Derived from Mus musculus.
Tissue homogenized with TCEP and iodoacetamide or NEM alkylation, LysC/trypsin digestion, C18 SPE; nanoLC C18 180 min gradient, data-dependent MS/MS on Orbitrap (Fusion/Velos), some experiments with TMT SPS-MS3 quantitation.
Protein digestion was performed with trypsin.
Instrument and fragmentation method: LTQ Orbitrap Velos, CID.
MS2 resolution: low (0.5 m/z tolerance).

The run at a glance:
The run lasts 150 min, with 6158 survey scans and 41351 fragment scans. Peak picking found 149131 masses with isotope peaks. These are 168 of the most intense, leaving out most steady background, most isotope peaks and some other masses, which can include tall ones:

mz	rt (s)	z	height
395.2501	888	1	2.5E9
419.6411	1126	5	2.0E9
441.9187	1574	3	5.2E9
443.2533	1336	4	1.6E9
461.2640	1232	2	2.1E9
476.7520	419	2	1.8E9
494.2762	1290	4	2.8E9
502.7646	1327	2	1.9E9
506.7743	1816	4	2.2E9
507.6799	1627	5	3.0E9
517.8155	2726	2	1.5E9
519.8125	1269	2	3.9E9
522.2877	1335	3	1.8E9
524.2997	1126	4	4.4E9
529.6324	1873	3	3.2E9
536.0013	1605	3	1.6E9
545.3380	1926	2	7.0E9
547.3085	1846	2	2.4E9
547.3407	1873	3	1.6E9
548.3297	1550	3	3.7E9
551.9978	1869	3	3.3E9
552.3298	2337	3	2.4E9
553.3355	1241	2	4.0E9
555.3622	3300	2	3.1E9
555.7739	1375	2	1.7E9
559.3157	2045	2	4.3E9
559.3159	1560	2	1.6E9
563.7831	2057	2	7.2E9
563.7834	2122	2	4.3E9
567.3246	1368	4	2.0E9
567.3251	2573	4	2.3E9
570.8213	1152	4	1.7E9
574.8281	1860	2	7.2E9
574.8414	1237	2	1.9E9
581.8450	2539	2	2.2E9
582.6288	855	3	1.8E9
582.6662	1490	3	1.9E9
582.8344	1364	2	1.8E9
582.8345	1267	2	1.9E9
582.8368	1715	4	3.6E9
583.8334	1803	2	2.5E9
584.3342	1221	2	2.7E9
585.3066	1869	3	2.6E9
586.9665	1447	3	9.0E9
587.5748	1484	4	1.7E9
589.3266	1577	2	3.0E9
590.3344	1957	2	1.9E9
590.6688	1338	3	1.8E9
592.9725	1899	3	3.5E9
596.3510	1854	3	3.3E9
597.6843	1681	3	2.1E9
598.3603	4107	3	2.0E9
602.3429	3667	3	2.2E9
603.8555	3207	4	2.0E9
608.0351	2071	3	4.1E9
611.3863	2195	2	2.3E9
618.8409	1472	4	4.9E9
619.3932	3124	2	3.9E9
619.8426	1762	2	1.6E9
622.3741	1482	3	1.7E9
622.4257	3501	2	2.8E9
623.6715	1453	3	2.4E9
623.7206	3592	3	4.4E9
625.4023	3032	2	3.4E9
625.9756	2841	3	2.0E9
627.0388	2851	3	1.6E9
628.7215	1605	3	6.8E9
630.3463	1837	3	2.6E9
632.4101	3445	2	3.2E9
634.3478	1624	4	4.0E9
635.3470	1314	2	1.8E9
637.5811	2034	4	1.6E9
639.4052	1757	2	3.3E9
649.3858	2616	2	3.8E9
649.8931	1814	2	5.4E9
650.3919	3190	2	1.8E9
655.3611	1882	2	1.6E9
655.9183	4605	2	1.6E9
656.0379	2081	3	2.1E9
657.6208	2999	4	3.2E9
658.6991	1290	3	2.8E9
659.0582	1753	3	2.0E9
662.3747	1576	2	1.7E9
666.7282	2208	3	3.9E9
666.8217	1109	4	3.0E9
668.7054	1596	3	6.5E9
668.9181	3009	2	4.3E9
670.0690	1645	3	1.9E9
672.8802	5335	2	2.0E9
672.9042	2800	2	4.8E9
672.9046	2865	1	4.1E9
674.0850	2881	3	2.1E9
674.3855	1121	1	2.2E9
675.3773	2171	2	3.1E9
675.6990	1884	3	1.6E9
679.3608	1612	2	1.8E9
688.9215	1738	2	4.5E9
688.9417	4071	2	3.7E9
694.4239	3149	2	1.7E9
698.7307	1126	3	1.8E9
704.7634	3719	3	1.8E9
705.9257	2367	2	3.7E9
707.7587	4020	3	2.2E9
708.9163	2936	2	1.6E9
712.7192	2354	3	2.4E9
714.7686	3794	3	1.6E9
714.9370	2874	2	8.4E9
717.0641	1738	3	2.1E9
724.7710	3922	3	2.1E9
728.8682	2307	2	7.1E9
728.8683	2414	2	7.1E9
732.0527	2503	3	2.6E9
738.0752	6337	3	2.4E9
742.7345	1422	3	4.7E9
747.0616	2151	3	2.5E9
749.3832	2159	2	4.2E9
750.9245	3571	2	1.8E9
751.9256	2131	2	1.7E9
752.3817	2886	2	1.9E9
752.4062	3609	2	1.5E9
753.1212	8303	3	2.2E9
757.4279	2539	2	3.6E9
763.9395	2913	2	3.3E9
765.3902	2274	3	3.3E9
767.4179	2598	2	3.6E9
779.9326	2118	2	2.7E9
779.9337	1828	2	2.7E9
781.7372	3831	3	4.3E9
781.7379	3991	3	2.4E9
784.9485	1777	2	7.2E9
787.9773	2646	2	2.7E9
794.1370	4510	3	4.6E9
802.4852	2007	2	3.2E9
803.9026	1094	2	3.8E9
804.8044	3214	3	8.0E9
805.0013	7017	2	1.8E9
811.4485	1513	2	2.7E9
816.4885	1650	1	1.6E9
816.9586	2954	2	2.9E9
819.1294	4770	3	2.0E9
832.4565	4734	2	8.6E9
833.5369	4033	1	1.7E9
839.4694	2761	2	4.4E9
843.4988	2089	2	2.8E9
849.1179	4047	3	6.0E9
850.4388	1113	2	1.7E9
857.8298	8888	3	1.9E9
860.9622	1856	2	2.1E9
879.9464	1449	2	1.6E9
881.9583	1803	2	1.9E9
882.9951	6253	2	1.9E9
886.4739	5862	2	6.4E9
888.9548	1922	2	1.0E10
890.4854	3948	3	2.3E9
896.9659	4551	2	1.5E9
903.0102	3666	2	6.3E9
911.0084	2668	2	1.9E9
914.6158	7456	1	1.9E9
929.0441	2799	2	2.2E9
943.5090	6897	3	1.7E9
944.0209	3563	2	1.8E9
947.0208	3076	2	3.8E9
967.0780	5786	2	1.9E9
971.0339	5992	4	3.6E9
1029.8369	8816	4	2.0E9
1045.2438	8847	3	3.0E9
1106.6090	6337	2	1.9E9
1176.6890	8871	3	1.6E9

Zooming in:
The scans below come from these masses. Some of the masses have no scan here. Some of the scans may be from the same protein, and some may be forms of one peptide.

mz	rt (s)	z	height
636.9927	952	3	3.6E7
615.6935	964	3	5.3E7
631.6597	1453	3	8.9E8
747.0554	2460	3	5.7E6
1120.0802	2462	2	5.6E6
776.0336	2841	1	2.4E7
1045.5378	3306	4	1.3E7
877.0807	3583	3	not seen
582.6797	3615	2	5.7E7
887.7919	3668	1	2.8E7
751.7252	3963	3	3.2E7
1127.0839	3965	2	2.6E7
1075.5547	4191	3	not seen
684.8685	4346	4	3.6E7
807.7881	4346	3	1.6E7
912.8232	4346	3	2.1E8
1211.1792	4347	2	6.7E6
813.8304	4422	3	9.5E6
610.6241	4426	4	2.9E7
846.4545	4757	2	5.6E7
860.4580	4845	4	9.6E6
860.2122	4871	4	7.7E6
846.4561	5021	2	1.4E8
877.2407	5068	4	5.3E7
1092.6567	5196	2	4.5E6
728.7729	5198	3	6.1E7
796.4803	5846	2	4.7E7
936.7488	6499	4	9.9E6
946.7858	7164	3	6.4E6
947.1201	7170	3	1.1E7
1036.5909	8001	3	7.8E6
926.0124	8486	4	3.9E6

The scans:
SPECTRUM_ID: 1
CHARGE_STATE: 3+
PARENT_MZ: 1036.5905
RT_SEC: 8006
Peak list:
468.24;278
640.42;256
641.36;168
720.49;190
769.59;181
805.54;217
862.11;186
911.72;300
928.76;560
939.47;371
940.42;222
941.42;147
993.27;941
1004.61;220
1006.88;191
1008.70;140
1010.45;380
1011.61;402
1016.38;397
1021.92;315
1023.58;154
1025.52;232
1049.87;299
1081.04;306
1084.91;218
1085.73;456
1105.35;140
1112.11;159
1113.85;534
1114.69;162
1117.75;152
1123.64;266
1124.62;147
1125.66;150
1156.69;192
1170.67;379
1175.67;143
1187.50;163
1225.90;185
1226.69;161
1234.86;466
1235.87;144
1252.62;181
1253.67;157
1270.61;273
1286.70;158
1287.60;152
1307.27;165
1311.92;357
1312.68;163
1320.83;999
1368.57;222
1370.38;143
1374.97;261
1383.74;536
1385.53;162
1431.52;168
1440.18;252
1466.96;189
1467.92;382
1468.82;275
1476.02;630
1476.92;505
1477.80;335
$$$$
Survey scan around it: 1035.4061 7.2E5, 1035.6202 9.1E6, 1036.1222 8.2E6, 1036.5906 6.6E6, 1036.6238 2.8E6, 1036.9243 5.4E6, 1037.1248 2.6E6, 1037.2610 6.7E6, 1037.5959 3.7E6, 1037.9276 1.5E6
Ion assignments: {"468.24": "y(4)", "640.42": "y(6) +AT", "769.59": "y(7) +E", "939.47": "y(9) +GL", "1010.45": "y(10) +A", "1123.64": "y(11) +I", "1252.62": "y(12) +E", "805.54": "y(13)²⁺ +K[TMT6plex]", "862.11": "y(14)²⁺ +L", "911.72": "y(15)²⁺ +V", "1112.11": "y(19)²⁺", "1383.74": "y(24)²⁺", "1286.70": "b(10)", "1385.53": "b(11) +V", "928.76": "b(13)²⁺ +LK[TMT6plex]", "993.27": "b(14)²⁺ +E", "1049.87": "b(15)²⁺ +I", "1113.85": "b(17)²⁺ +AG", "1234.86": "b(19)²⁺ +LE", "1270.61": "b(20)²⁺ +A", "1320.83": "b(21)²⁺ +T", "1311.92": "b(21)-H2O²⁺", "1225.90": "y(21)²⁺ or b(19)-H2O²⁺", "940.42": "y(9) iso1", "1124.62": "y(11) iso1", "1253.67": "y(12) iso1", "1287.60": "b(10) iso1"}
Proposed sequence: [TMT6plex]-ISNNNNGLTEVLK[TMT6plex]EIAGLEATPPVR
Confidence in the match: 0.99
Other contenders: nothing close

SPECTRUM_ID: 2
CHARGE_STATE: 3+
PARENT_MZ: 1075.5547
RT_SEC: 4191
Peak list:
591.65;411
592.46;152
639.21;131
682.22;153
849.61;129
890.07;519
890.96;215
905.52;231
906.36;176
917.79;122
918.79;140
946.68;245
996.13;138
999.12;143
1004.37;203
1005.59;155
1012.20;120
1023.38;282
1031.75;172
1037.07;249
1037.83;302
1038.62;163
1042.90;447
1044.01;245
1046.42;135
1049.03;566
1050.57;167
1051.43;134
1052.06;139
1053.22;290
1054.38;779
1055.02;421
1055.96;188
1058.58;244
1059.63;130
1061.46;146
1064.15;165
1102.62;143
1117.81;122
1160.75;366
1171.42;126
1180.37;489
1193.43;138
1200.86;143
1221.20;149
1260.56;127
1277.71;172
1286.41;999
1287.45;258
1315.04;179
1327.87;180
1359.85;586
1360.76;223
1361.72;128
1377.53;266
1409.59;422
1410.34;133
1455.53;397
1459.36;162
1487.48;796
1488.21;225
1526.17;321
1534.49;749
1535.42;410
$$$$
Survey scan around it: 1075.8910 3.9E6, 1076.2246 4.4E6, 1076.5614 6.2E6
Ion assignments: {"905.52": "y(10)", "1004.37": "y(11) +V", "1117.81": "y(12) +L", "1180.37": "y(21)²⁺", "1286.41": "y(23)²⁺ +PD", "1409.59": "y(25)²⁺ +VM[Oxidation]", "1487.48": "y(27)²⁺ +GV", "1037.83": "y(28)³⁺ +H", "1054.38": "b(17)²⁺", "1160.75": "b(19)²⁺ +LV", "1260.56": "b(22)²⁺ +GAA", "1526.17": "b(28)²⁺", "1359.85": "y(24)²⁺ or y(14)"}
Proposed sequence: NHGVVM[Oxidation]PDANK[TMT6plex]ENTLNQLVGAAFGAAGQR
Confidence in the match: 0.85
Other contenders: nothing close

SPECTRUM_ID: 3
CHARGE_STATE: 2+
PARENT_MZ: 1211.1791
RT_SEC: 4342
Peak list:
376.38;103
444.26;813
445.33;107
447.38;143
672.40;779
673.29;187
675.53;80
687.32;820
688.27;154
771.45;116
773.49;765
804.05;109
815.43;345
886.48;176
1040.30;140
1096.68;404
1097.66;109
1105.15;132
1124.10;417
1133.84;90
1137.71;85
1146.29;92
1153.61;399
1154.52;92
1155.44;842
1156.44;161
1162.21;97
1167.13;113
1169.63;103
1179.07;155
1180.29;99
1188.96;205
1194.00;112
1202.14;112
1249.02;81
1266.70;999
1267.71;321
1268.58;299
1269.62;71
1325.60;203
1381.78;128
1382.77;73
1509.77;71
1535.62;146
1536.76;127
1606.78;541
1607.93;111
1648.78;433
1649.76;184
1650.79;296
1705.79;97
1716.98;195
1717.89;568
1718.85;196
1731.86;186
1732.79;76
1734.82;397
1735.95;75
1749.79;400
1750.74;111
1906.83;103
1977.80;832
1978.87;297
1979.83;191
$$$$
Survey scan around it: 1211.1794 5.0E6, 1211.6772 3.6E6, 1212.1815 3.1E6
Ion assignments: {"376.38": "y(1) +K[TMT6plex]", "447.38": "y(2) +A", "672.40": "y(4) +PQ", "773.49": "y(5) +T", "886.48": "y(6) +I", "1096.68": "y(8) +PL", "1153.61": "y(9) +G", "1266.70": "y(10) +L", "1381.78": "y(11) +D", "1509.77": "y(13) +GA", "1606.78": "y(14) +P", "804.05": "y(14)²⁺", "1734.82": "y(15) +Q", "1906.83": "y(17) +GD", "444.26": "b(2) +[TMT6plex]-VN[Deamidated]", "687.32": "b(5) +AGD", "815.43": "b(6) +Q", "1155.44": "b(10)", "1268.58": "b(11) +L", "1325.60": "b(12) +G", "1535.62": "b(14) +PL", "1648.78": "b(15) +I", "1749.79": "b(16) +T", "1716.98": "y(15)-H2O", "1717.89": "y(15)-NH3", "1731.86": "b(16)-H2O", "1202.14": "precursor-H2O²⁺", "445.33": "b(2) iso1", "673.29": "y(4) iso1", "688.27": "b(5) iso1", "1097.66": "y(8) iso1", "1154.52": "y(9) iso1", "1156.44": "b(10) iso1", "1267.71": "y(10) iso1", "1269.62": "b(11) iso1", "1382.77": "y(11) iso1", "1536.76": "b(14) iso1", "1607.93": "y(14) iso1", "1649.76": "b(15) iso1", "1718.85": "y(15)-NH3 iso1", "1735.95": "y(15) iso1", "1750.74": "b(16) iso1"}
Proposed sequence: [TMT6plex]-VN[Deamidated]AGDQPGADLGPLITPQAK[TMT6plex]
Confidence in the match: 0.95
Other contenders: nothing close

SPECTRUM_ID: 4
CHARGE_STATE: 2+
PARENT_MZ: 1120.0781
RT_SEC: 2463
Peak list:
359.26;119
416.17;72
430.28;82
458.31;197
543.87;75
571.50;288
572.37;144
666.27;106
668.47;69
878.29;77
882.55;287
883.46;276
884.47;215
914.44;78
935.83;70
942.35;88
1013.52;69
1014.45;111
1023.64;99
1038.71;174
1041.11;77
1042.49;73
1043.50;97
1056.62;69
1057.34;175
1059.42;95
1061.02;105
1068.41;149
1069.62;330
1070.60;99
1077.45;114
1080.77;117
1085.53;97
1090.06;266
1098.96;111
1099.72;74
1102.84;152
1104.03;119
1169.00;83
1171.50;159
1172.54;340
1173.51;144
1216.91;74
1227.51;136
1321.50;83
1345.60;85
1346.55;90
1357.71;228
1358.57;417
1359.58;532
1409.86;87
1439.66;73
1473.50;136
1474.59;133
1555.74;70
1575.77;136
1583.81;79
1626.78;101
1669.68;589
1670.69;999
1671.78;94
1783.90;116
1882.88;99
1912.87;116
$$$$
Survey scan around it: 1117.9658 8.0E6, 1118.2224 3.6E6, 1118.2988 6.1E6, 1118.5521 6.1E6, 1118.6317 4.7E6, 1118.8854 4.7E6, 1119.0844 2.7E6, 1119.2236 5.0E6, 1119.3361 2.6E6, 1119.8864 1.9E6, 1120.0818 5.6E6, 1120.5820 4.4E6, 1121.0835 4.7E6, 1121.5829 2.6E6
Ion assignments: {"416.17": "y(3) +LQR", "1042.49": "y(10)", "1171.50": "y(11) +E", "1357.71": "y(13) +AD", "359.26": "b(1) +[TMT6plex]-E", "458.31": "b(2) +V", "571.50": "b(3) +L", "668.47": "b(4) +P", "882.55": "b(6) +VD", "1068.41": "b(8) +AD", "430.28": "a(2)", "572.37": "b(3) iso1"}
Proposed sequence: [TMT6plex]-EVLPVDADEEQAGPSGLQR
Confidence in the match: 0.90
Other contenders: nothing close

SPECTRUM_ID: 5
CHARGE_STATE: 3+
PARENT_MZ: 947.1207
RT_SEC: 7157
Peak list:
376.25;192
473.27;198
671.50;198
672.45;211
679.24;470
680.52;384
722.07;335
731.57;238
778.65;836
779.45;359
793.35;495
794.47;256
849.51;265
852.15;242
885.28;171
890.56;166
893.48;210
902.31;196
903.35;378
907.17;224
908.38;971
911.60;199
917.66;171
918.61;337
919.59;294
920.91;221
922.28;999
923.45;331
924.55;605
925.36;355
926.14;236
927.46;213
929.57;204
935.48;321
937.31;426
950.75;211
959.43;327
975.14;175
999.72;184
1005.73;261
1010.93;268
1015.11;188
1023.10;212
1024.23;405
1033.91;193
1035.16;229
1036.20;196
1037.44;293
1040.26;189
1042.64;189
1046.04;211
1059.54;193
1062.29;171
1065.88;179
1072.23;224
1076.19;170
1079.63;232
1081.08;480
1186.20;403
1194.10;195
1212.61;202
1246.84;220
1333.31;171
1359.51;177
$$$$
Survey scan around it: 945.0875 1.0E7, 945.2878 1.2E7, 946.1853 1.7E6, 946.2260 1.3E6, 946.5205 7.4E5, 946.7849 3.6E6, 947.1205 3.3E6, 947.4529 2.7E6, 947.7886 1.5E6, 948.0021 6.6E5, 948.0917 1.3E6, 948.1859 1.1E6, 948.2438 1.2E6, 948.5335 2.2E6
Ion assignments: {"679.24": "y(5)", "793.35": "y(6) +N", "922.28": "y(7) +E", "975.14": "y(15)²⁺", "473.27": "b(2) +[TMT6plex]-EN", "672.45": "b(4) +QA", "1359.51": "b(9)", "902.31": "b(13)²⁺", "959.43": "b(14)²⁺ +L", "722.07": "b(10)-H2O²⁺", "778.65": "b(11)-H2O²⁺", "893.48": "b(13)-H2O²⁺", "852.15": "b(12)²⁺ or y(14)-H2O²⁺", "794.47": "y(6) iso1", "923.45": "y(7) iso1"}
Proposed sequence: [TMT6plex]-ENQASMC[Nethylmaleimide]QLTLETLENPEFMR selected as M+1
Confidence in the match: 0.90
Other contenders: [TMT6plex]-ENQASMC[Nethylmaleimide]Q[Deamidated]LTLETLENPEFMR (prob. 0.05)

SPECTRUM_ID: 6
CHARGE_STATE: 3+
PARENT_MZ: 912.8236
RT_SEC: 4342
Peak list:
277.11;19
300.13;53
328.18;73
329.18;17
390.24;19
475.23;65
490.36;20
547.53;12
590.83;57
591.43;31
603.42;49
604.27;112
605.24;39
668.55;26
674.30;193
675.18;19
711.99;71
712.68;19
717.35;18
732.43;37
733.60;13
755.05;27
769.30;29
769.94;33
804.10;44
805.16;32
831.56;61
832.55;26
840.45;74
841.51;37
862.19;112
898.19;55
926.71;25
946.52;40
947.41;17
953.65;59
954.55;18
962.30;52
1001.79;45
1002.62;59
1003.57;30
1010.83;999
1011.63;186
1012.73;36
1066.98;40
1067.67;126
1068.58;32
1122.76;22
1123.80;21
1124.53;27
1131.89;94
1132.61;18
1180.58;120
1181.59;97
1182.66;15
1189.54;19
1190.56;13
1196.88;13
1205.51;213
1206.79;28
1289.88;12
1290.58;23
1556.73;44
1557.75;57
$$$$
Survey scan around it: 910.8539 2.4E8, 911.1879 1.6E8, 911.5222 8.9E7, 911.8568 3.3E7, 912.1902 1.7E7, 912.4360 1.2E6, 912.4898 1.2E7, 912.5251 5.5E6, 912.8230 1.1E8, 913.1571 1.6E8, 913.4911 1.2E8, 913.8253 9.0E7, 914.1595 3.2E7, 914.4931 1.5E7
Ion assignments: {"490.36": "y(2) +NK[TMT6plex]", "603.42": "y(3) +I", "732.43": "y(4) +E", "831.56": "y(5) +V", "946.52": "y(6) +D", "1180.58": "y(8) +PH", "590.83": "y(8)²⁺", "862.19": "y(11)²⁺ +NAK[TMT6plex]", "926.71": "y(12)²⁺ +E", "962.30": "y(13)²⁺ +A", "1010.83": "y(14)²⁺ +P", "674.30": "y(14)³⁺", "1131.89": "y(16)²⁺ +EL", "1205.51": "y(17)²⁺ +F", "328.18": "b(2) +C[Nethylmaleimide]V", "475.23": "b(3) +F", "604.27": "b(4) +E", "717.35": "b(5) +L", "1556.73": "b(11)", "1122.76": "y(16)-H2O²⁺", "300.13": "a(2)", "605.24": "b(4) iso1", "733.60": "y(4) iso1", "832.55": "y(5) iso1", "947.41": "y(6) iso1", "1181.59": "y(8) iso1"}
Proposed sequence: C[Nethylmaleimide]VFELPAENAK[TMT6plex]PHDVEINK[TMT6plex]
Confidence in the match: 0.99
Other contenders: nothing close

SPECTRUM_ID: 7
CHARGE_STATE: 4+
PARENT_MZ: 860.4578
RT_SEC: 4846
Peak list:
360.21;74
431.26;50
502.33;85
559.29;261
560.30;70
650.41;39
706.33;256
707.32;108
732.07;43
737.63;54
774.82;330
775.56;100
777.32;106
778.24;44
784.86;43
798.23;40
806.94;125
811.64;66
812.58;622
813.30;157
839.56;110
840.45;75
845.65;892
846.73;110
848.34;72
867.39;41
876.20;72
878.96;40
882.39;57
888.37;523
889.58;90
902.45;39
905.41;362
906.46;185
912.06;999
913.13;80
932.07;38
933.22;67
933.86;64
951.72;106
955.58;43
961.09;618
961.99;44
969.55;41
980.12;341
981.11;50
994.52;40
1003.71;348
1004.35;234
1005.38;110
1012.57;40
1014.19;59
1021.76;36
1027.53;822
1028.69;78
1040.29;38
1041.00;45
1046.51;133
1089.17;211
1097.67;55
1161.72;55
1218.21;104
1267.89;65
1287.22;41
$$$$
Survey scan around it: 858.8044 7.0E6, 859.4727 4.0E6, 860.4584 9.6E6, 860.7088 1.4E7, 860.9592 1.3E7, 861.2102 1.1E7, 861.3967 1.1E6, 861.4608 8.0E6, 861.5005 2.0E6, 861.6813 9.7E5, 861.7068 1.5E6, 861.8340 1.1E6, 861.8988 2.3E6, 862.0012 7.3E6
Ion assignments: {"360.21": "y(3) +GQR", "431.26": "y(4) +A", "502.33": "y(5) +A", "559.29": "y(6) +G", "706.33": "y(7) +F", "777.32": "y(8) +A", "848.34": "y(9) +A", "905.41": "y(10) +G", "1004.35": "y(11) +V", "867.39": "b(6)", "1097.67": "b(16)²⁺", "1161.72": "b(17)²⁺ +Q", "774.82": "b(17)³⁺", "1218.21": "b(18)²⁺ +L", "812.58": "b(18)³⁺", "912.06": "b(22)³⁺", "961.09": "b(23)³⁺ +F", "980.12": "b(24)³⁺ +G", "1003.71": "b(25)³⁺ +A", "1027.53": "b(26)³⁺ +A", "1046.51": "b(27)³⁺ +G", "888.37": "b(21)³⁺ or y(10)-NH3", "560.30": "y(6) iso1", "707.32": "y(7) iso1", "778.24": "y(8) iso1", "906.46": "y(10) iso1", "1005.38": "y(11) iso1"}
Proposed sequence: [TMT6plex]-NHGVVMPDANK[TMT6plex]ENTLN[Deamidated]QLVGAAFGAAGQR
Confidence in the match: 0.35
Other contenders: [TMT6plex]-NHGVVMPDANK[TMT6plex]EN[Deamidated]TLNQLVGAAFGAAGQR (prob. 0.20); [TMT6plex]-N[Deamidated]HGVVMPDANK[TMT6plex]ENTLNQLVGAAFGAAGQR (prob. 0.15); [TMT6plex]-NHGVVMPDAN[Deamidated]K[TMT6plex]ENTLNQLVGAAFGAAGQR (prob. 0.15)

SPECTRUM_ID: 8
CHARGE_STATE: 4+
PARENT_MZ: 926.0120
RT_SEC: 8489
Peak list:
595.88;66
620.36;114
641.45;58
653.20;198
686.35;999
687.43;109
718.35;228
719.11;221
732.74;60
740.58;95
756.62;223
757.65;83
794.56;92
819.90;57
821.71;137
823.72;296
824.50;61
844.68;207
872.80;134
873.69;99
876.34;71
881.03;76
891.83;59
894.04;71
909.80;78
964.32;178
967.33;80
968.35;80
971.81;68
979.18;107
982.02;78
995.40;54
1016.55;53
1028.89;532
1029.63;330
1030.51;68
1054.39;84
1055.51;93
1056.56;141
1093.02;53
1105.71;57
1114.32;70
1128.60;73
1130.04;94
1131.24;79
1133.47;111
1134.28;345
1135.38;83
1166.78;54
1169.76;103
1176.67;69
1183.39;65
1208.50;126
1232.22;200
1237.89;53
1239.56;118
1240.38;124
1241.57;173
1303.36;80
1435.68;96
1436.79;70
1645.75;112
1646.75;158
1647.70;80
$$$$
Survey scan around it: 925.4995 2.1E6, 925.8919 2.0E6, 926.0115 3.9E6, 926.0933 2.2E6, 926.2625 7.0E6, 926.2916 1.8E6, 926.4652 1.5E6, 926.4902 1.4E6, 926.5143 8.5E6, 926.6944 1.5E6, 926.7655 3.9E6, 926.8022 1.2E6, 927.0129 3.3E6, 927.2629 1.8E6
Ion assignments: {"1029.63": "y(9)", "1239.56": "y(11) +PL", "620.36": "y(11)²⁺", "1435.68": "y(13) +PV", "1645.75": "y(15) +PI", "823.72": "y(15)²⁺", "794.56": "b(10)²⁺", "1028.89": "b(15)²⁺", "686.35": "b(15)³⁺", "718.35": "y(13)²⁺ or b(16)³⁺", "821.71": "b(3) or b(19)³⁺", "872.80": "b(12)²⁺ or y(16)²⁺", "1030.51": "y(9) iso1", "1436.79": "y(13) iso1"}
Proposed sequence: [TMT6plex]-K[TMT6plex]YAHMVDVGQVGVNVPIPVPLPMFSFTGSR
Confidence in the match: 0.90
Other contenders: nothing close

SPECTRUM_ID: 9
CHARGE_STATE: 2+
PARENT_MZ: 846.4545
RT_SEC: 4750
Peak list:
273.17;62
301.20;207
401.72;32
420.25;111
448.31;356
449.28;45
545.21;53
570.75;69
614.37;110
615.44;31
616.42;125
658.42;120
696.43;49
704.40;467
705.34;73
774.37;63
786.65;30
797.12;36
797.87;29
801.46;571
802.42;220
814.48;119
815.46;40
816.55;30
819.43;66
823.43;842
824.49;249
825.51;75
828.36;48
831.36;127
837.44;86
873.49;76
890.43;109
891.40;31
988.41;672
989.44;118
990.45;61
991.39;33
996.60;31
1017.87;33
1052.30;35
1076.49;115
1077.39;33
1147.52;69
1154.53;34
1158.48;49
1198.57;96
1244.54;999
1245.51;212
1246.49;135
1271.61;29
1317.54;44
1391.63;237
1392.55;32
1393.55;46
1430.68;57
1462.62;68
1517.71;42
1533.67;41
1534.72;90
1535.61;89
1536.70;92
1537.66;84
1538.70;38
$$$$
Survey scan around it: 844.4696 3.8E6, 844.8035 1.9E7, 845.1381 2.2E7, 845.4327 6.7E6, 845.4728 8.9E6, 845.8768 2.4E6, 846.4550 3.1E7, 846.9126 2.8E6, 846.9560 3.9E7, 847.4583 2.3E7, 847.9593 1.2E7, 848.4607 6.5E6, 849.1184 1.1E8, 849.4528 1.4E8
Ion assignments: {"704.40": "y(6)", "819.43": "y(7) +D", "890.43": "y(8) +A", "1076.49": "y(9) +W", "1147.52": "y(10) +A", "1244.54": "y(11) +P", "1391.63": "y(12) +F", "696.43": "y(12)²⁺", "301.20": "b(1) +[TMT6plex]-A", "448.31": "b(2) +F", "545.21": "b(3) +P", "616.42": "b(4) +A", "873.49": "b(6) +WA", "988.41": "b(7) +D", "1317.54": "b(10) +TS[Formyl]I", "1430.68": "b(11) +L", "1517.71": "b(12) +S", "273.17": "a(1)", "420.25": "a(2)", "774.37": "a(5)", "837.44": "precursor-H2O²⁺", "449.28": "b(2) iso1", "705.34": "y(6) iso1", "891.40": "y(8) iso1", "989.44": "b(7) iso1", "1077.39": "y(9) iso1", "1245.51": "y(11) iso1", "1392.55": "y(12) iso1"}
Proposed sequence: [TMT6plex]-AFPAWADTS[Formyl]ILSR
Confidence in the match: 0.50
Other contenders: [TMT6plex]-AFPAWADT[Formyl]SILSR (prob. 0.30); [TMT6plex]-AFPAWADTSILS[Formyl]R (prob. 0.05)

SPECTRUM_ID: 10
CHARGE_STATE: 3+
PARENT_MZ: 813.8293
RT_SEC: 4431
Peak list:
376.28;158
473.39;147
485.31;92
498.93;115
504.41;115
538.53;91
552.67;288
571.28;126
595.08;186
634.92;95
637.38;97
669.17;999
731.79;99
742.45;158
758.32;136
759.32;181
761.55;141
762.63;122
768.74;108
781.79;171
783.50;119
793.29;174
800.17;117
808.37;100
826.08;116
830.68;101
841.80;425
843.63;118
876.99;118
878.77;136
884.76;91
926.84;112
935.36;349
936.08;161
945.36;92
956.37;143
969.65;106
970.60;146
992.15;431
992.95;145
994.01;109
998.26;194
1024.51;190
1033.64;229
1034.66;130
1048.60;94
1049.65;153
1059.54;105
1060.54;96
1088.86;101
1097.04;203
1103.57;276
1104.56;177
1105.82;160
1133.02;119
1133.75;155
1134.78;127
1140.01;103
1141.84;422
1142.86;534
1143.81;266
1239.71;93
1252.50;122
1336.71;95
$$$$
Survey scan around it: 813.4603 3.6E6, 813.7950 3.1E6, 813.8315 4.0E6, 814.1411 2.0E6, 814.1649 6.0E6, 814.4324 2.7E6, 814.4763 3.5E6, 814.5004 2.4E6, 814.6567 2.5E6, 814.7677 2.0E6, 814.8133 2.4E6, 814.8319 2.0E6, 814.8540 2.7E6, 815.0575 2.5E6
Ion assignments: {"1142.86": "y(8)", "1239.71": "y(9) +P", "1336.71": "y(10) +P", "669.17": "y(10)²⁺", "742.45": "y(11)²⁺ +F", "485.31": "b(2) +[TMT6plex]-VR", "843.63": "b(5) +FPN", "1103.57": "b(7) +LF", "884.76": "b(11)²⁺", "1104.56": "b(7) iso1", "1143.81": "y(8) iso1"}
Proposed sequence: [TMT6plex]-VRFPNLFPPLK[TMT6plex]PETVAR
Confidence in the match: 0.99
Other contenders: nothing close

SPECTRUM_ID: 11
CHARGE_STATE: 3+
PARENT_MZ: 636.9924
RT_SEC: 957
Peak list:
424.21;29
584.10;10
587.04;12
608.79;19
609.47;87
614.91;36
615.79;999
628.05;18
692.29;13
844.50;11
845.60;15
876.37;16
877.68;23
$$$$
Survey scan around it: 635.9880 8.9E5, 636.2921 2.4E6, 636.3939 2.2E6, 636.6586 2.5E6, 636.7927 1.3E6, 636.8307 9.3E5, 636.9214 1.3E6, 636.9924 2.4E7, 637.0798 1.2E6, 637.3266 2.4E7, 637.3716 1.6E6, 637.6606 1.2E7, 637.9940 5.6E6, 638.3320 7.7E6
Ion assignments: {"424.21": "y(4)²⁺", "609.47": "y(8)²⁺"}
Proposed sequence: [TMT6plex]-AEM[Oxidation]DAAVESC[Nethylmaleimide]K[TMT6plex]R
Confidence in the match: 0.60
Other contenders: nothing close

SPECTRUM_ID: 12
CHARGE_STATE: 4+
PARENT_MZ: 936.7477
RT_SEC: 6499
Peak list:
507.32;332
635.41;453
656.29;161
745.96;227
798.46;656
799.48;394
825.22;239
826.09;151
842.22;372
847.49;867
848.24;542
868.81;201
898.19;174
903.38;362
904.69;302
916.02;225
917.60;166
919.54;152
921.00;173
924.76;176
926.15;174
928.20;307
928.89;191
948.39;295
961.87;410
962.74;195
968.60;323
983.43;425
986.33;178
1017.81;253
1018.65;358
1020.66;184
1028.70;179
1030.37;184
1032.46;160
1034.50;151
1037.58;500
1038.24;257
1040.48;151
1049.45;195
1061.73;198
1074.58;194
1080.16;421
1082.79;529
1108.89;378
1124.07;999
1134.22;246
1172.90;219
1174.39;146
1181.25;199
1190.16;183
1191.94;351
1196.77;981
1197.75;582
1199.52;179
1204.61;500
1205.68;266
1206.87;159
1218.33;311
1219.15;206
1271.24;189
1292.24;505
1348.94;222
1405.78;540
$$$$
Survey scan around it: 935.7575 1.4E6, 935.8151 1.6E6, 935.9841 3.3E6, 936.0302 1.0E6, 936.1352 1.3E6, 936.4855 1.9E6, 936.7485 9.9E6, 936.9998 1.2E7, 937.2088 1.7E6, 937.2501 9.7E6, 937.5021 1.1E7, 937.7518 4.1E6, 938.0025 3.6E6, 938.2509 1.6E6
Ion assignments: {"507.32": "y(2) +MK[TMT6plex]", "635.41": "y(3) +Q", "798.46": "y(4) +Y", "1049.45": "y(6) +NH", "847.49": "y(18)³⁺", "1028.70": "y(22)³⁺", "1204.61": "b(9)", "825.22": "b(11)²⁺ +SK[TMT6plex]", "926.15": "b(13)²⁺ +SD", "961.87": "b(14)²⁺ +A", "1082.79": "b(16)²⁺ +LE", "1218.33": "b(19)²⁺ +TLG", "1037.58": "b(24)³⁺", "1080.16": "b(25)³⁺ +Q", "799.48": "y(4) iso1", "1205.68": "b(9) iso1"}
Proposed sequence: [TMT6plex]-SSSGLLEWDSK[TMT6plex]SDALETLGFLNHYQMK[TMT6plex]
Confidence in the match: 0.99
Other contenders: nothing close

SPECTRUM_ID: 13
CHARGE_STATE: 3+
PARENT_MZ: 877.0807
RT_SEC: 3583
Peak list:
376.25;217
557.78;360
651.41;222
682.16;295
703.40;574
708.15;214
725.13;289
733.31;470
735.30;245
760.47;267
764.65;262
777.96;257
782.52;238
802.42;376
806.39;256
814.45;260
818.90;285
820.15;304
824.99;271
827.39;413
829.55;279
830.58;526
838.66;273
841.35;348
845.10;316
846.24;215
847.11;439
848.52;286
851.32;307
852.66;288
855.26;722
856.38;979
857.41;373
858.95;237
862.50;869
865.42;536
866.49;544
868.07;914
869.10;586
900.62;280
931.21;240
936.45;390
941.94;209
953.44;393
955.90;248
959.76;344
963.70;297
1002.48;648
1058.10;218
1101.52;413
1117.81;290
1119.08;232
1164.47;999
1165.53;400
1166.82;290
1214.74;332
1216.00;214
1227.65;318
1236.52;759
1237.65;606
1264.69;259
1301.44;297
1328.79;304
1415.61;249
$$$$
Ion assignments: {"865.42": "y(7)", "936.45": "y(8) +A", "1164.47": "y(9) +C[Nethylmaleimide]", "1301.44": "y(10) +H", "651.41": "y(10)²⁺", "1415.61": "y(11) +N", "708.15": "y(11)²⁺", "764.65": "y(12)²⁺ +L", "814.45": "y(13)²⁺ +V", "703.40": "b(4)", "802.42": "b(5) +V", "1002.48": "b(7) +AE", "1101.52": "b(8) +V", "1214.74": "b(9) +L", "1328.79": "b(10) +N", "733.31": "b(11)²⁺ +H", "1165.53": "y(9) iso1"}
Proposed sequence: [TMT6plex]-QTEDVAEVLNHC[Nethylmaleimide]ASSNWSER
Confidence in the match: 0.99
Other contenders: nothing close

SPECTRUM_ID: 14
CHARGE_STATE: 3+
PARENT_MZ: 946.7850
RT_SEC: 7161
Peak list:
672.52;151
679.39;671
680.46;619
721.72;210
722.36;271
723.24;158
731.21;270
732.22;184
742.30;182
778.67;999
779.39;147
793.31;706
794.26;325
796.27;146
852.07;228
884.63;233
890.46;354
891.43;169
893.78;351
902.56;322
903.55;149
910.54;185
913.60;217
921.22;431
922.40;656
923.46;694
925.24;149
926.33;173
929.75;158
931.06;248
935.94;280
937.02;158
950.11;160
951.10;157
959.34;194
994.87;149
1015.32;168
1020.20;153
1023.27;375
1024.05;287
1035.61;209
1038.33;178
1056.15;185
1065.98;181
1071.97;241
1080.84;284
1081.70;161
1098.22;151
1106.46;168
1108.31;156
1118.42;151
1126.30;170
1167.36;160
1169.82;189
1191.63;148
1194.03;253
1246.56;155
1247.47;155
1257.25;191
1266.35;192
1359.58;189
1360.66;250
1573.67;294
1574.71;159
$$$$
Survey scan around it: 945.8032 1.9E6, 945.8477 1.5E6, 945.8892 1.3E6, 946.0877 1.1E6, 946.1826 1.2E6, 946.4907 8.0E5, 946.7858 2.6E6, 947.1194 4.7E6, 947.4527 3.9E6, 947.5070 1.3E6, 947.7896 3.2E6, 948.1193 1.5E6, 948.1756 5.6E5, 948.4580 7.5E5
Ion assignments: {"679.39": "y(5)", "793.31": "y(6) +N", "922.40": "y(7) +E", "1035.61": "y(8) +L", "890.46": "b(6)", "1118.42": "b(7) +C[Nethylmaleimide]", "1246.56": "b(8) +Q", "1359.58": "b(9) +L", "1573.67": "b(11) +TL", "902.56": "b(13)²⁺ +ET", "1023.27": "b(15)²⁺ +LE", "1080.84": "b(16)²⁺ +N", "1194.03": "b(18)²⁺ +PE", "1360.66": "y(11)-H2O", "742.30": "b(5)-NH3", "778.67": "b(11)-H2O²⁺", "950.11": "b(14)-H2O²⁺", "852.07": "b(12)²⁺ or y(14)-H2O²⁺", "794.26": "y(6) iso1", "891.43": "b(6) iso1", "1574.71": "b(11) iso1"}
Proposed sequence: [TMT6plex]-ENQASMC[Nethylmaleimide]QLTLETLENPEFMR
Confidence in the match: 0.99
Other contenders: nothing close

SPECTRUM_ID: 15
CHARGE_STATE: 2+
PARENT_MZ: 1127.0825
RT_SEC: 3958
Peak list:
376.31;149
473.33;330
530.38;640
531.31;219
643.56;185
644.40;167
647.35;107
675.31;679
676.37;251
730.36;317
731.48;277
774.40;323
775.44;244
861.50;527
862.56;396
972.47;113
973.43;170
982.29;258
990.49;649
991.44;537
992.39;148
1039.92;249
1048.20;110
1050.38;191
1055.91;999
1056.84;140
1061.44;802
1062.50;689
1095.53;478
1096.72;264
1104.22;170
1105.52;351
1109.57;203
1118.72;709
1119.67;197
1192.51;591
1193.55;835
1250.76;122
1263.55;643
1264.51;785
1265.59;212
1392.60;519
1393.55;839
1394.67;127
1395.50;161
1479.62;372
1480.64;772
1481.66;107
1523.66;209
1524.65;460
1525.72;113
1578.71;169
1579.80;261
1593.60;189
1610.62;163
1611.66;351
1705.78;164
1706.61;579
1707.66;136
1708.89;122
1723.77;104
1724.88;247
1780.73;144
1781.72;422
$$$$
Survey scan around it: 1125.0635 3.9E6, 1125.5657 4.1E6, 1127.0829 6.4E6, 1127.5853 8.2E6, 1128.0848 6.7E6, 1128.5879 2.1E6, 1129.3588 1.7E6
Ion assignments: {"376.31": "y(1) +K[TMT6plex]", "473.33": "y(2) +P", "530.38": "y(3) +G", "643.56": "y(4) +L", "730.36": "y(5) +S", "1392.60": "y(11)", "1479.62": "y(12) +S", "1578.71": "y(13) +V", "675.31": "b(4)", "774.40": "b(5) +V", "1523.66": "b(12)", "1610.62": "b(13) +S", "1723.77": "b(14) +L", "1780.73": "b(15) +G", "1593.60": "b(13)-NH3", "1705.78": "b(14)-H2O", "647.35": "a(4)", "861.50": "y(6) or b(6)", "972.47": "b(7)-H2O or y(7)-H2O", "973.43": "b(7)-NH3 or y(7)-NH3", "990.49": "y(7) or b(7)", "1061.44": "y(8) or b(8)", "1192.51": "y(9) or b(9)", "1263.55": "y(10) or b(10)", "531.31": "y(3) iso1", "676.37": "b(4) iso1"}
Proposed sequence: [TMT6plex]-TNTEVSEAMAEMSLGPK[TMT6plex]
Confidence in the match: 0.99
Other contenders: nothing close

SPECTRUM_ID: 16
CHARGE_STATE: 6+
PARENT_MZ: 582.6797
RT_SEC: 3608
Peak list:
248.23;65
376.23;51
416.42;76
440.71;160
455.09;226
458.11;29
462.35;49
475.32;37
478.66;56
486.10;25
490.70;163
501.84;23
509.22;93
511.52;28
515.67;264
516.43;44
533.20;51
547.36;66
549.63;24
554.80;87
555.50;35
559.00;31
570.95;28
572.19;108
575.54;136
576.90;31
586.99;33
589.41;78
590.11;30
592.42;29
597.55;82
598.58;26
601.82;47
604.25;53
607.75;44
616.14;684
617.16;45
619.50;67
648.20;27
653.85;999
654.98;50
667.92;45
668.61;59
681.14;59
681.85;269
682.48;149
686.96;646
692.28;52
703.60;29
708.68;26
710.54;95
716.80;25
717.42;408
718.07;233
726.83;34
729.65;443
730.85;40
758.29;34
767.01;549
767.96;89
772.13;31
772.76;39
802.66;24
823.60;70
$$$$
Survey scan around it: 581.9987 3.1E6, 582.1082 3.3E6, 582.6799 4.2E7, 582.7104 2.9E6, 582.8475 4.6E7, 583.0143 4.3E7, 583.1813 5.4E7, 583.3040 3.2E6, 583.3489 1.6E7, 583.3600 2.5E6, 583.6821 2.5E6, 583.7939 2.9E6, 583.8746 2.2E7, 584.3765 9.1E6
Ion assignments: no ion series assigned
Proposed sequence: unknown

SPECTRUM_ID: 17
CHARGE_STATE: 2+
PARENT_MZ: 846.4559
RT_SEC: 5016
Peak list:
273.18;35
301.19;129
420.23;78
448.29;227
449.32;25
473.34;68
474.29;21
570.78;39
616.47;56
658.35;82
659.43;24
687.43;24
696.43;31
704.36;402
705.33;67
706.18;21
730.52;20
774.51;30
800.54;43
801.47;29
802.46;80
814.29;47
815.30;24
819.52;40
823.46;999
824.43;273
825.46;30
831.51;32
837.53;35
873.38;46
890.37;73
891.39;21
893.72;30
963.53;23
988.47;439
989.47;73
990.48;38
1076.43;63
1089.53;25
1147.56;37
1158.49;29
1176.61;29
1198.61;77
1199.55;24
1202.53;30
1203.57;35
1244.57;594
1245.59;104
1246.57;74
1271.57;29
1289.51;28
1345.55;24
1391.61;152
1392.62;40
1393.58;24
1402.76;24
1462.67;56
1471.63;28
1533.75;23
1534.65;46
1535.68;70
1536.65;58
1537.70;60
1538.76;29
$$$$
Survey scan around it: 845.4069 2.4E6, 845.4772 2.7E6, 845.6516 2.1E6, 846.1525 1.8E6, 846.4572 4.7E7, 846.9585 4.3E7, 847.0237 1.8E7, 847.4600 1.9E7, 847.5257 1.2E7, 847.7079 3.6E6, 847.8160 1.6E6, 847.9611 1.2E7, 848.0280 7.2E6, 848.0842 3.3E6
Ion assignments: {"704.36": "y(6)", "819.52": "y(7) +D", "890.37": "y(8) +A", "1076.43": "y(9) +W", "1147.56": "y(10) +A", "1244.57": "y(11) +P", "1391.61": "y(12) +F", "696.43": "y(12)²⁺", "301.19": "b(1) +[TMT6plex]-A", "448.29": "b(2) +F", "616.47": "b(4) +PA", "988.47": "b(7) +WAD", "1089.53": "b(8) +T", "1176.61": "b(9) +S", "1289.51": "b(10) +I", "1402.76": "b(11) +L", "1158.49": "b(9)-H2O", "1271.57": "b(10)-H2O", "420.23": "a(2)", "774.51": "a(5)", "837.53": "precursor-H2O²⁺", "449.32": "b(2) iso1", "705.33": "y(6) iso1", "891.39": "y(8) iso1", "989.47": "b(7) iso1", "1245.59": "y(11) iso1", "1392.62": "y(12) iso1"}
Proposed sequence: [TMT6plex]-AFPAWADTSILS[Formyl]R
Confidence in the match: 0.85
Other contenders: nothing close

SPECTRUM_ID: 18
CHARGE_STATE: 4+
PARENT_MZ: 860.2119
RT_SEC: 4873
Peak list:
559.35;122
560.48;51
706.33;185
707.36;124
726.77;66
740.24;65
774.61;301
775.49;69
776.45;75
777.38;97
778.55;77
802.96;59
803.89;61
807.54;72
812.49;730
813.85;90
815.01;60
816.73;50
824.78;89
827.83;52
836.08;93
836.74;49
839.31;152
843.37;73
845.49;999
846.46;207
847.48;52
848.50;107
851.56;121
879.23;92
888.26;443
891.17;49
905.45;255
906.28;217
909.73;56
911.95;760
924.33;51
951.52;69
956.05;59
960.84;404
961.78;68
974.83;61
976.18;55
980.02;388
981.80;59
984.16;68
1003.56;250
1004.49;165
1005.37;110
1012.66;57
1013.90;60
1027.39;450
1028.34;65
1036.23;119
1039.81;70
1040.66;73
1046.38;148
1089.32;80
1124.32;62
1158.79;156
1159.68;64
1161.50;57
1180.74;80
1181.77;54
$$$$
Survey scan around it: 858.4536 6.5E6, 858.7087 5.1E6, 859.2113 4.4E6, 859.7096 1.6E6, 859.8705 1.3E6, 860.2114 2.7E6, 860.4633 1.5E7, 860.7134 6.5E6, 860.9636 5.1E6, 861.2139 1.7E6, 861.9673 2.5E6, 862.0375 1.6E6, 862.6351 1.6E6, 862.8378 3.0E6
Ion assignments: {"559.35": "y(6)", "706.33": "y(7) +F", "777.38": "y(8) +A", "848.50": "y(9) +A", "905.45": "y(10) +G", "1004.49": "y(11) +V", "774.61": "b(17)³⁺", "812.49": "b(18)³⁺ +L", "845.49": "b(19)³⁺ +V", "960.84": "b(23)³⁺", "560.48": "y(6) iso1", "1005.37": "y(11) iso1"}
Proposed sequence: [TMT6plex]-NHGVVMPDANK[TMT6plex]ENTLNQLVGAAFGAAGQR
Confidence in the match: 0.90
Other contenders: nothing close

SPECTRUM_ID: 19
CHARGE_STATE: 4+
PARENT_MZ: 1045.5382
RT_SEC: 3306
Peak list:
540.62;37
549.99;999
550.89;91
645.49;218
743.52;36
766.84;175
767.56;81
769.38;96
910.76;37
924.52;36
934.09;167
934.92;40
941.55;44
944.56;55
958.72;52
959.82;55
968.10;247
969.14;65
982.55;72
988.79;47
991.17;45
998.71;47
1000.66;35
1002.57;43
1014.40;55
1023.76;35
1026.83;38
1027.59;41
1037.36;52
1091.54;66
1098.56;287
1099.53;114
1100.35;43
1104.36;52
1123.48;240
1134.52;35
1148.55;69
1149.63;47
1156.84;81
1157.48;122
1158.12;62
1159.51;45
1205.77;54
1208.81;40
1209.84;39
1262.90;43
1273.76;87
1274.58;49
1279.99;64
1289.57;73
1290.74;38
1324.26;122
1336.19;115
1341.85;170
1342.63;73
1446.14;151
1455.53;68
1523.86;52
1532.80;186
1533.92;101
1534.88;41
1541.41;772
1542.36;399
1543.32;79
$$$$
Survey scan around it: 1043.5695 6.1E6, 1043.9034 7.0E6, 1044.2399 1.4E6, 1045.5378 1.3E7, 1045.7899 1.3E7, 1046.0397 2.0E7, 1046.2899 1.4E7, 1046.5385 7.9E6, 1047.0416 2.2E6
Ion assignments: {"743.52": "y(4)", "944.56": "y(6) +SN", "1098.56": "y(8) +PG", "549.99": "y(8)²⁺", "934.09": "y(16)²⁺", "991.17": "y(17)²⁺ +N", "1123.48": "y(19)²⁺ +YT", "1273.76": "y(21)²⁺ +WD", "1324.26": "y(22)²⁺ +T", "1289.57": "b(7)", "645.49": "b(7)²⁺", "1532.80": "b(9) +QD", "766.84": "b(9)²⁺", "968.10": "b(12)²⁺ +TWD", "1156.84": "b(15)²⁺ +YTN", "1205.77": "b(16)²⁺ +P", "1541.41": "b(23)²⁺", "1446.14": "b(21)-H2O²⁺ or y(24)²⁺", "1099.53": "y(8) iso1", "1290.74": "b(7) iso1", "1533.92": "b(9) iso1"}
Proposed sequence: [TMT6plex]-LNVFK[TMT6plex]NDQDTWDYTNPNLSGQGDPGSNPNK[TMT6plex]R
Confidence in the match: 0.99
Other contenders: nothing close

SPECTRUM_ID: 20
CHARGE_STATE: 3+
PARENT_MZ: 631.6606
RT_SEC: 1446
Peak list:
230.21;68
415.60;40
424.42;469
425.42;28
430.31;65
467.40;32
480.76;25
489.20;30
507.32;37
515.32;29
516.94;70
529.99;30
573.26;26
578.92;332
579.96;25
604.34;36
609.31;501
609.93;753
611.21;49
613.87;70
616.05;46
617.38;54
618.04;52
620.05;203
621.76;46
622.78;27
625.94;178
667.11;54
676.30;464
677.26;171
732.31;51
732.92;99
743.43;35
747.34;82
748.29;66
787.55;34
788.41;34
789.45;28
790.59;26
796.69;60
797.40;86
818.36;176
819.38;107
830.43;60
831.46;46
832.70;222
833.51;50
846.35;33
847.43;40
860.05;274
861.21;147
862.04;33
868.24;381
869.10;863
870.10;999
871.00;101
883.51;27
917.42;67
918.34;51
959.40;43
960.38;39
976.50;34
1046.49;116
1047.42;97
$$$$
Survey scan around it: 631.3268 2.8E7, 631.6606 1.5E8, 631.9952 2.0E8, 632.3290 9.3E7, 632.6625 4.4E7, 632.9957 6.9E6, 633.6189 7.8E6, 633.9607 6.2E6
Ion assignments: {"847.43": "y(4)", "424.42": "y(4)²⁺", "976.50": "y(5) +E", "609.31": "y(8)²⁺ +AAV", "732.31": "y(10)²⁺ +MD", "430.31": "b(2) +[TMT6plex]-AE", "676.30": "b(4) +MD", "747.34": "b(5) +A", "818.36": "b(6) +A", "917.42": "b(7) +V", "1046.49": "b(8) +E", "860.05": "b(11)²⁺ +SC[Nethylmaleimide]K[TMT6plex]", "743.43": "y(3)-NH3", "830.43": "y(4)-NH3", "625.94": "precursor-H2O³⁺", "677.26": "b(4) iso1", "819.38": "b(6) iso1", "918.34": "b(7) iso1", "1047.42": "b(8) iso1"}
Proposed sequence: [TMT6plex]-AEMDAAVESC[Nethylmaleimide]K[TMT6plex]R
Confidence in the match: 0.99
Other contenders: nothing close

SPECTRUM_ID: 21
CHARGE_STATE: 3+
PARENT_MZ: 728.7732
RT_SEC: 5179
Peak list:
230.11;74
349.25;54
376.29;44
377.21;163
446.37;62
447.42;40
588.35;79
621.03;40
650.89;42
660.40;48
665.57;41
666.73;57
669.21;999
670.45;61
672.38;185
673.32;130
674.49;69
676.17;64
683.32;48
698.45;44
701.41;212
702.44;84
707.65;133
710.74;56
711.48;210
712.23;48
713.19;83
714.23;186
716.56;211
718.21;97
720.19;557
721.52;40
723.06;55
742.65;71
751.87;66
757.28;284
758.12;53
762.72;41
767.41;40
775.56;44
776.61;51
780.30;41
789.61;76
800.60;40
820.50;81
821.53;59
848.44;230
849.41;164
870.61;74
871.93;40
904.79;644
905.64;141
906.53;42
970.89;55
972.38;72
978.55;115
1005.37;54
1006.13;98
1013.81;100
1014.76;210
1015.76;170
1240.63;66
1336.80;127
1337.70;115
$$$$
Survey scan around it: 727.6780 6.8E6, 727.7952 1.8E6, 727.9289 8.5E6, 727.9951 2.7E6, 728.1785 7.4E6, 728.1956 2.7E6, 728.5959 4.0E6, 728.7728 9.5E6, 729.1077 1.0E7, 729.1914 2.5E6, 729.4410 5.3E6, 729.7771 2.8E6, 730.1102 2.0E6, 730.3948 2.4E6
Against scan 10, this peptide measures about 255.17 Da lighter. The peaks in common include scan 10's y(10), y(10)²⁺ and y(11)²⁺. Shifted by that mass, divided by the ion's charge: scan 10's b(5) to 588.35 (b(3) here), b(7) to 848.44 (b(5) here), b(11)²⁺ to 757.28 (b(9)²⁺ here).
Ion assignments: {"672.38": "y(6)", "1336.80": "y(10)", "669.21": "y(10)²⁺", "742.65": "y(11)²⁺ +F", "904.79": "y(14)²⁺ +PNL", "377.21": "b(1) +[TMT6plex]-F", "588.35": "b(3) +PN", "701.41": "b(4) +L", "848.44": "b(5) +F", "757.28": "b(9)²⁺", "683.32": "b(4)-H2O", "349.25": "a(1)", "820.50": "a(5)", "702.44": "b(4) iso1", "1337.70": "y(10) iso1"}
Proposed sequence: [TMT6plex]-FPNLFPPLK[TMT6plex]PETVAR
Confidence in the match: 0.99
Other contenders: nothing close

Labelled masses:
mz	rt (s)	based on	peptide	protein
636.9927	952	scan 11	[TMT6plex]-AEM[Oxidation]DAAVESC[Nethylmaleimide]K[TMT6plex]R (uncertain)	Aldh6a1, if the peptide is right
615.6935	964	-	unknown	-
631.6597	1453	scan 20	[TMT6plex]-AEMDAAVESC[Nethylmaleimide]K[TMT6plex]R	Aldh6a1
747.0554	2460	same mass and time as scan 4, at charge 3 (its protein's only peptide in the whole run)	[TMT6plex]-EVLPVDADEEQAGPSGLQR	Fbxo38 (rests on one peptide)
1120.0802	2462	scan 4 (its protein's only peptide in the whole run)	[TMT6plex]-EVLPVDADEEQAGPSGLQR	Fbxo38 (rests on one peptide)
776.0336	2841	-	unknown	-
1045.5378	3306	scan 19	[TMT6plex]-LNVFK[TMT6plex]NDQDTWDYTNPNLSGQGDPGSNPNK[TMT6plex]R	Hnrnpl
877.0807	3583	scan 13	[TMT6plex]-QTEDVAEVLNHC[Nethylmaleimide]ASSNWSER	Clasp1
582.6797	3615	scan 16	unknown	-
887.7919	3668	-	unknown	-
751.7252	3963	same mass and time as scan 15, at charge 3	[TMT6plex]-TNTEVSEAMAEMSLGPK[TMT6plex]	Ankle2
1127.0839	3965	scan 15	[TMT6plex]-TNTEVSEAMAEMSLGPK[TMT6plex]	Ankle2
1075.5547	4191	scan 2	NHGVVM[Oxidation]PDANK[TMT6plex]ENTLNQLVGAAFGAAGQR	Aldh6a1
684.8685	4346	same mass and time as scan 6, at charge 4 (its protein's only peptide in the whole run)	C[Nethylmaleimide]VFELPAENAK[TMT6plex]PHDVEINK[TMT6plex]	Vapb (rests on one peptide)
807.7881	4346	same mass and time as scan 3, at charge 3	[TMT6plex]-VN[Deamidated]AGDQPGADLGPLITPQAK[TMT6plex]	Aldh6a1
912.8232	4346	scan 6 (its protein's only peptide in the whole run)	C[Nethylmaleimide]VFELPAENAK[TMT6plex]PHDVEINK[TMT6plex]	Vapb (rests on one peptide)
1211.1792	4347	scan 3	[TMT6plex]-VN[Deamidated]AGDQPGADLGPLITPQAK[TMT6plex]	Aldh6a1
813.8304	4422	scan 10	[TMT6plex]-VRFPNLFPPLK[TMT6plex]PETVAR	Dhrs3
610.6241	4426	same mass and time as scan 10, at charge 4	[TMT6plex]-VRFPNLFPPLK[TMT6plex]PETVAR	Dhrs3
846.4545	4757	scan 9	[TMT6plex]-AFPAWADTS[Formyl]ILSR (site uncertain)	Aldh6a1
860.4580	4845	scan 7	[TMT6plex]-NHGVVMPDANK[TMT6plex]ENTLN[Deamidated]QLVGAAFGAAGQR (site uncertain)	Aldh6a1
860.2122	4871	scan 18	[TMT6plex]-NHGVVMPDANK[TMT6plex]ENTLNQLVGAAFGAAGQR	Aldh6a1
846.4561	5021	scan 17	[TMT6plex]-AFPAWADTSILS[Formyl]R	Aldh6a1
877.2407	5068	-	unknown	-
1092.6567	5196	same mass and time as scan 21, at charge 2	[TMT6plex]-FPNLFPPLK[TMT6plex]PETVAR	Dhrs3
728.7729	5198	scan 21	[TMT6plex]-FPNLFPPLK[TMT6plex]PETVAR	Dhrs3
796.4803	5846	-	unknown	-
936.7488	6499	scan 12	[TMT6plex]-SSSGLLEWDSK[TMT6plex]SDALETLGFLNHYQMK[TMT6plex]	Hnrnpl
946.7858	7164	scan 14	[TMT6plex]-ENQASMC[Nethylmaleimide]QLTLETLENPEFMR	Ankle2
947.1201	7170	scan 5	[TMT6plex]-ENQASMC[Nethylmaleimide]QLTLETLENPEFMR selected as M+1	Ankle2
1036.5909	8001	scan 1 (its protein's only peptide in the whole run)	[TMT6plex]-ISNNNNGLTEVLK[TMT6plex]EIAGLEATPPVR	Peak1 (rests on one peptide)
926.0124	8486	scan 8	[TMT6plex]-K[TMT6plex]YAHMVDVGQVGVNVPIPVPLPMFSFTGSR	Aldh6a1

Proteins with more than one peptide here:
- Scans 2, 3, 7, 8, 9, 17, 18 and 20: 5 peptides of Methylmalonate-semialdehyde/malonate-semialdehyde dehydrogenase [acylating], mitochondrial (Aldh6a1, Q9EQ20). These scans cover residues 77-101, 288-316, 345-364 and 459-488 of its 535 residues. Scan 11 may belong here too.
- Scans 5, 14 and 15: 2 peptides of Ankyrin repeat and LEM domain-containing protein 2 (Ankle2, Q6P1H6). These scans cover residues 369-389 and 803-819 of its 964 residues.
- Scans 10 and 21: 2 peptides of Short-chain dehydrogenase/reductase 3 (Dhrs3, O88876). These scans cover residues 232-248 of its 302 residues.
- Scans 12 and 19: 2 peptides of Heterogeneous nuclear ribonucleoprotein L (Hnrnpl, Q8R081). These scans cover residues 270-300 and 539-565 of its 586 residues.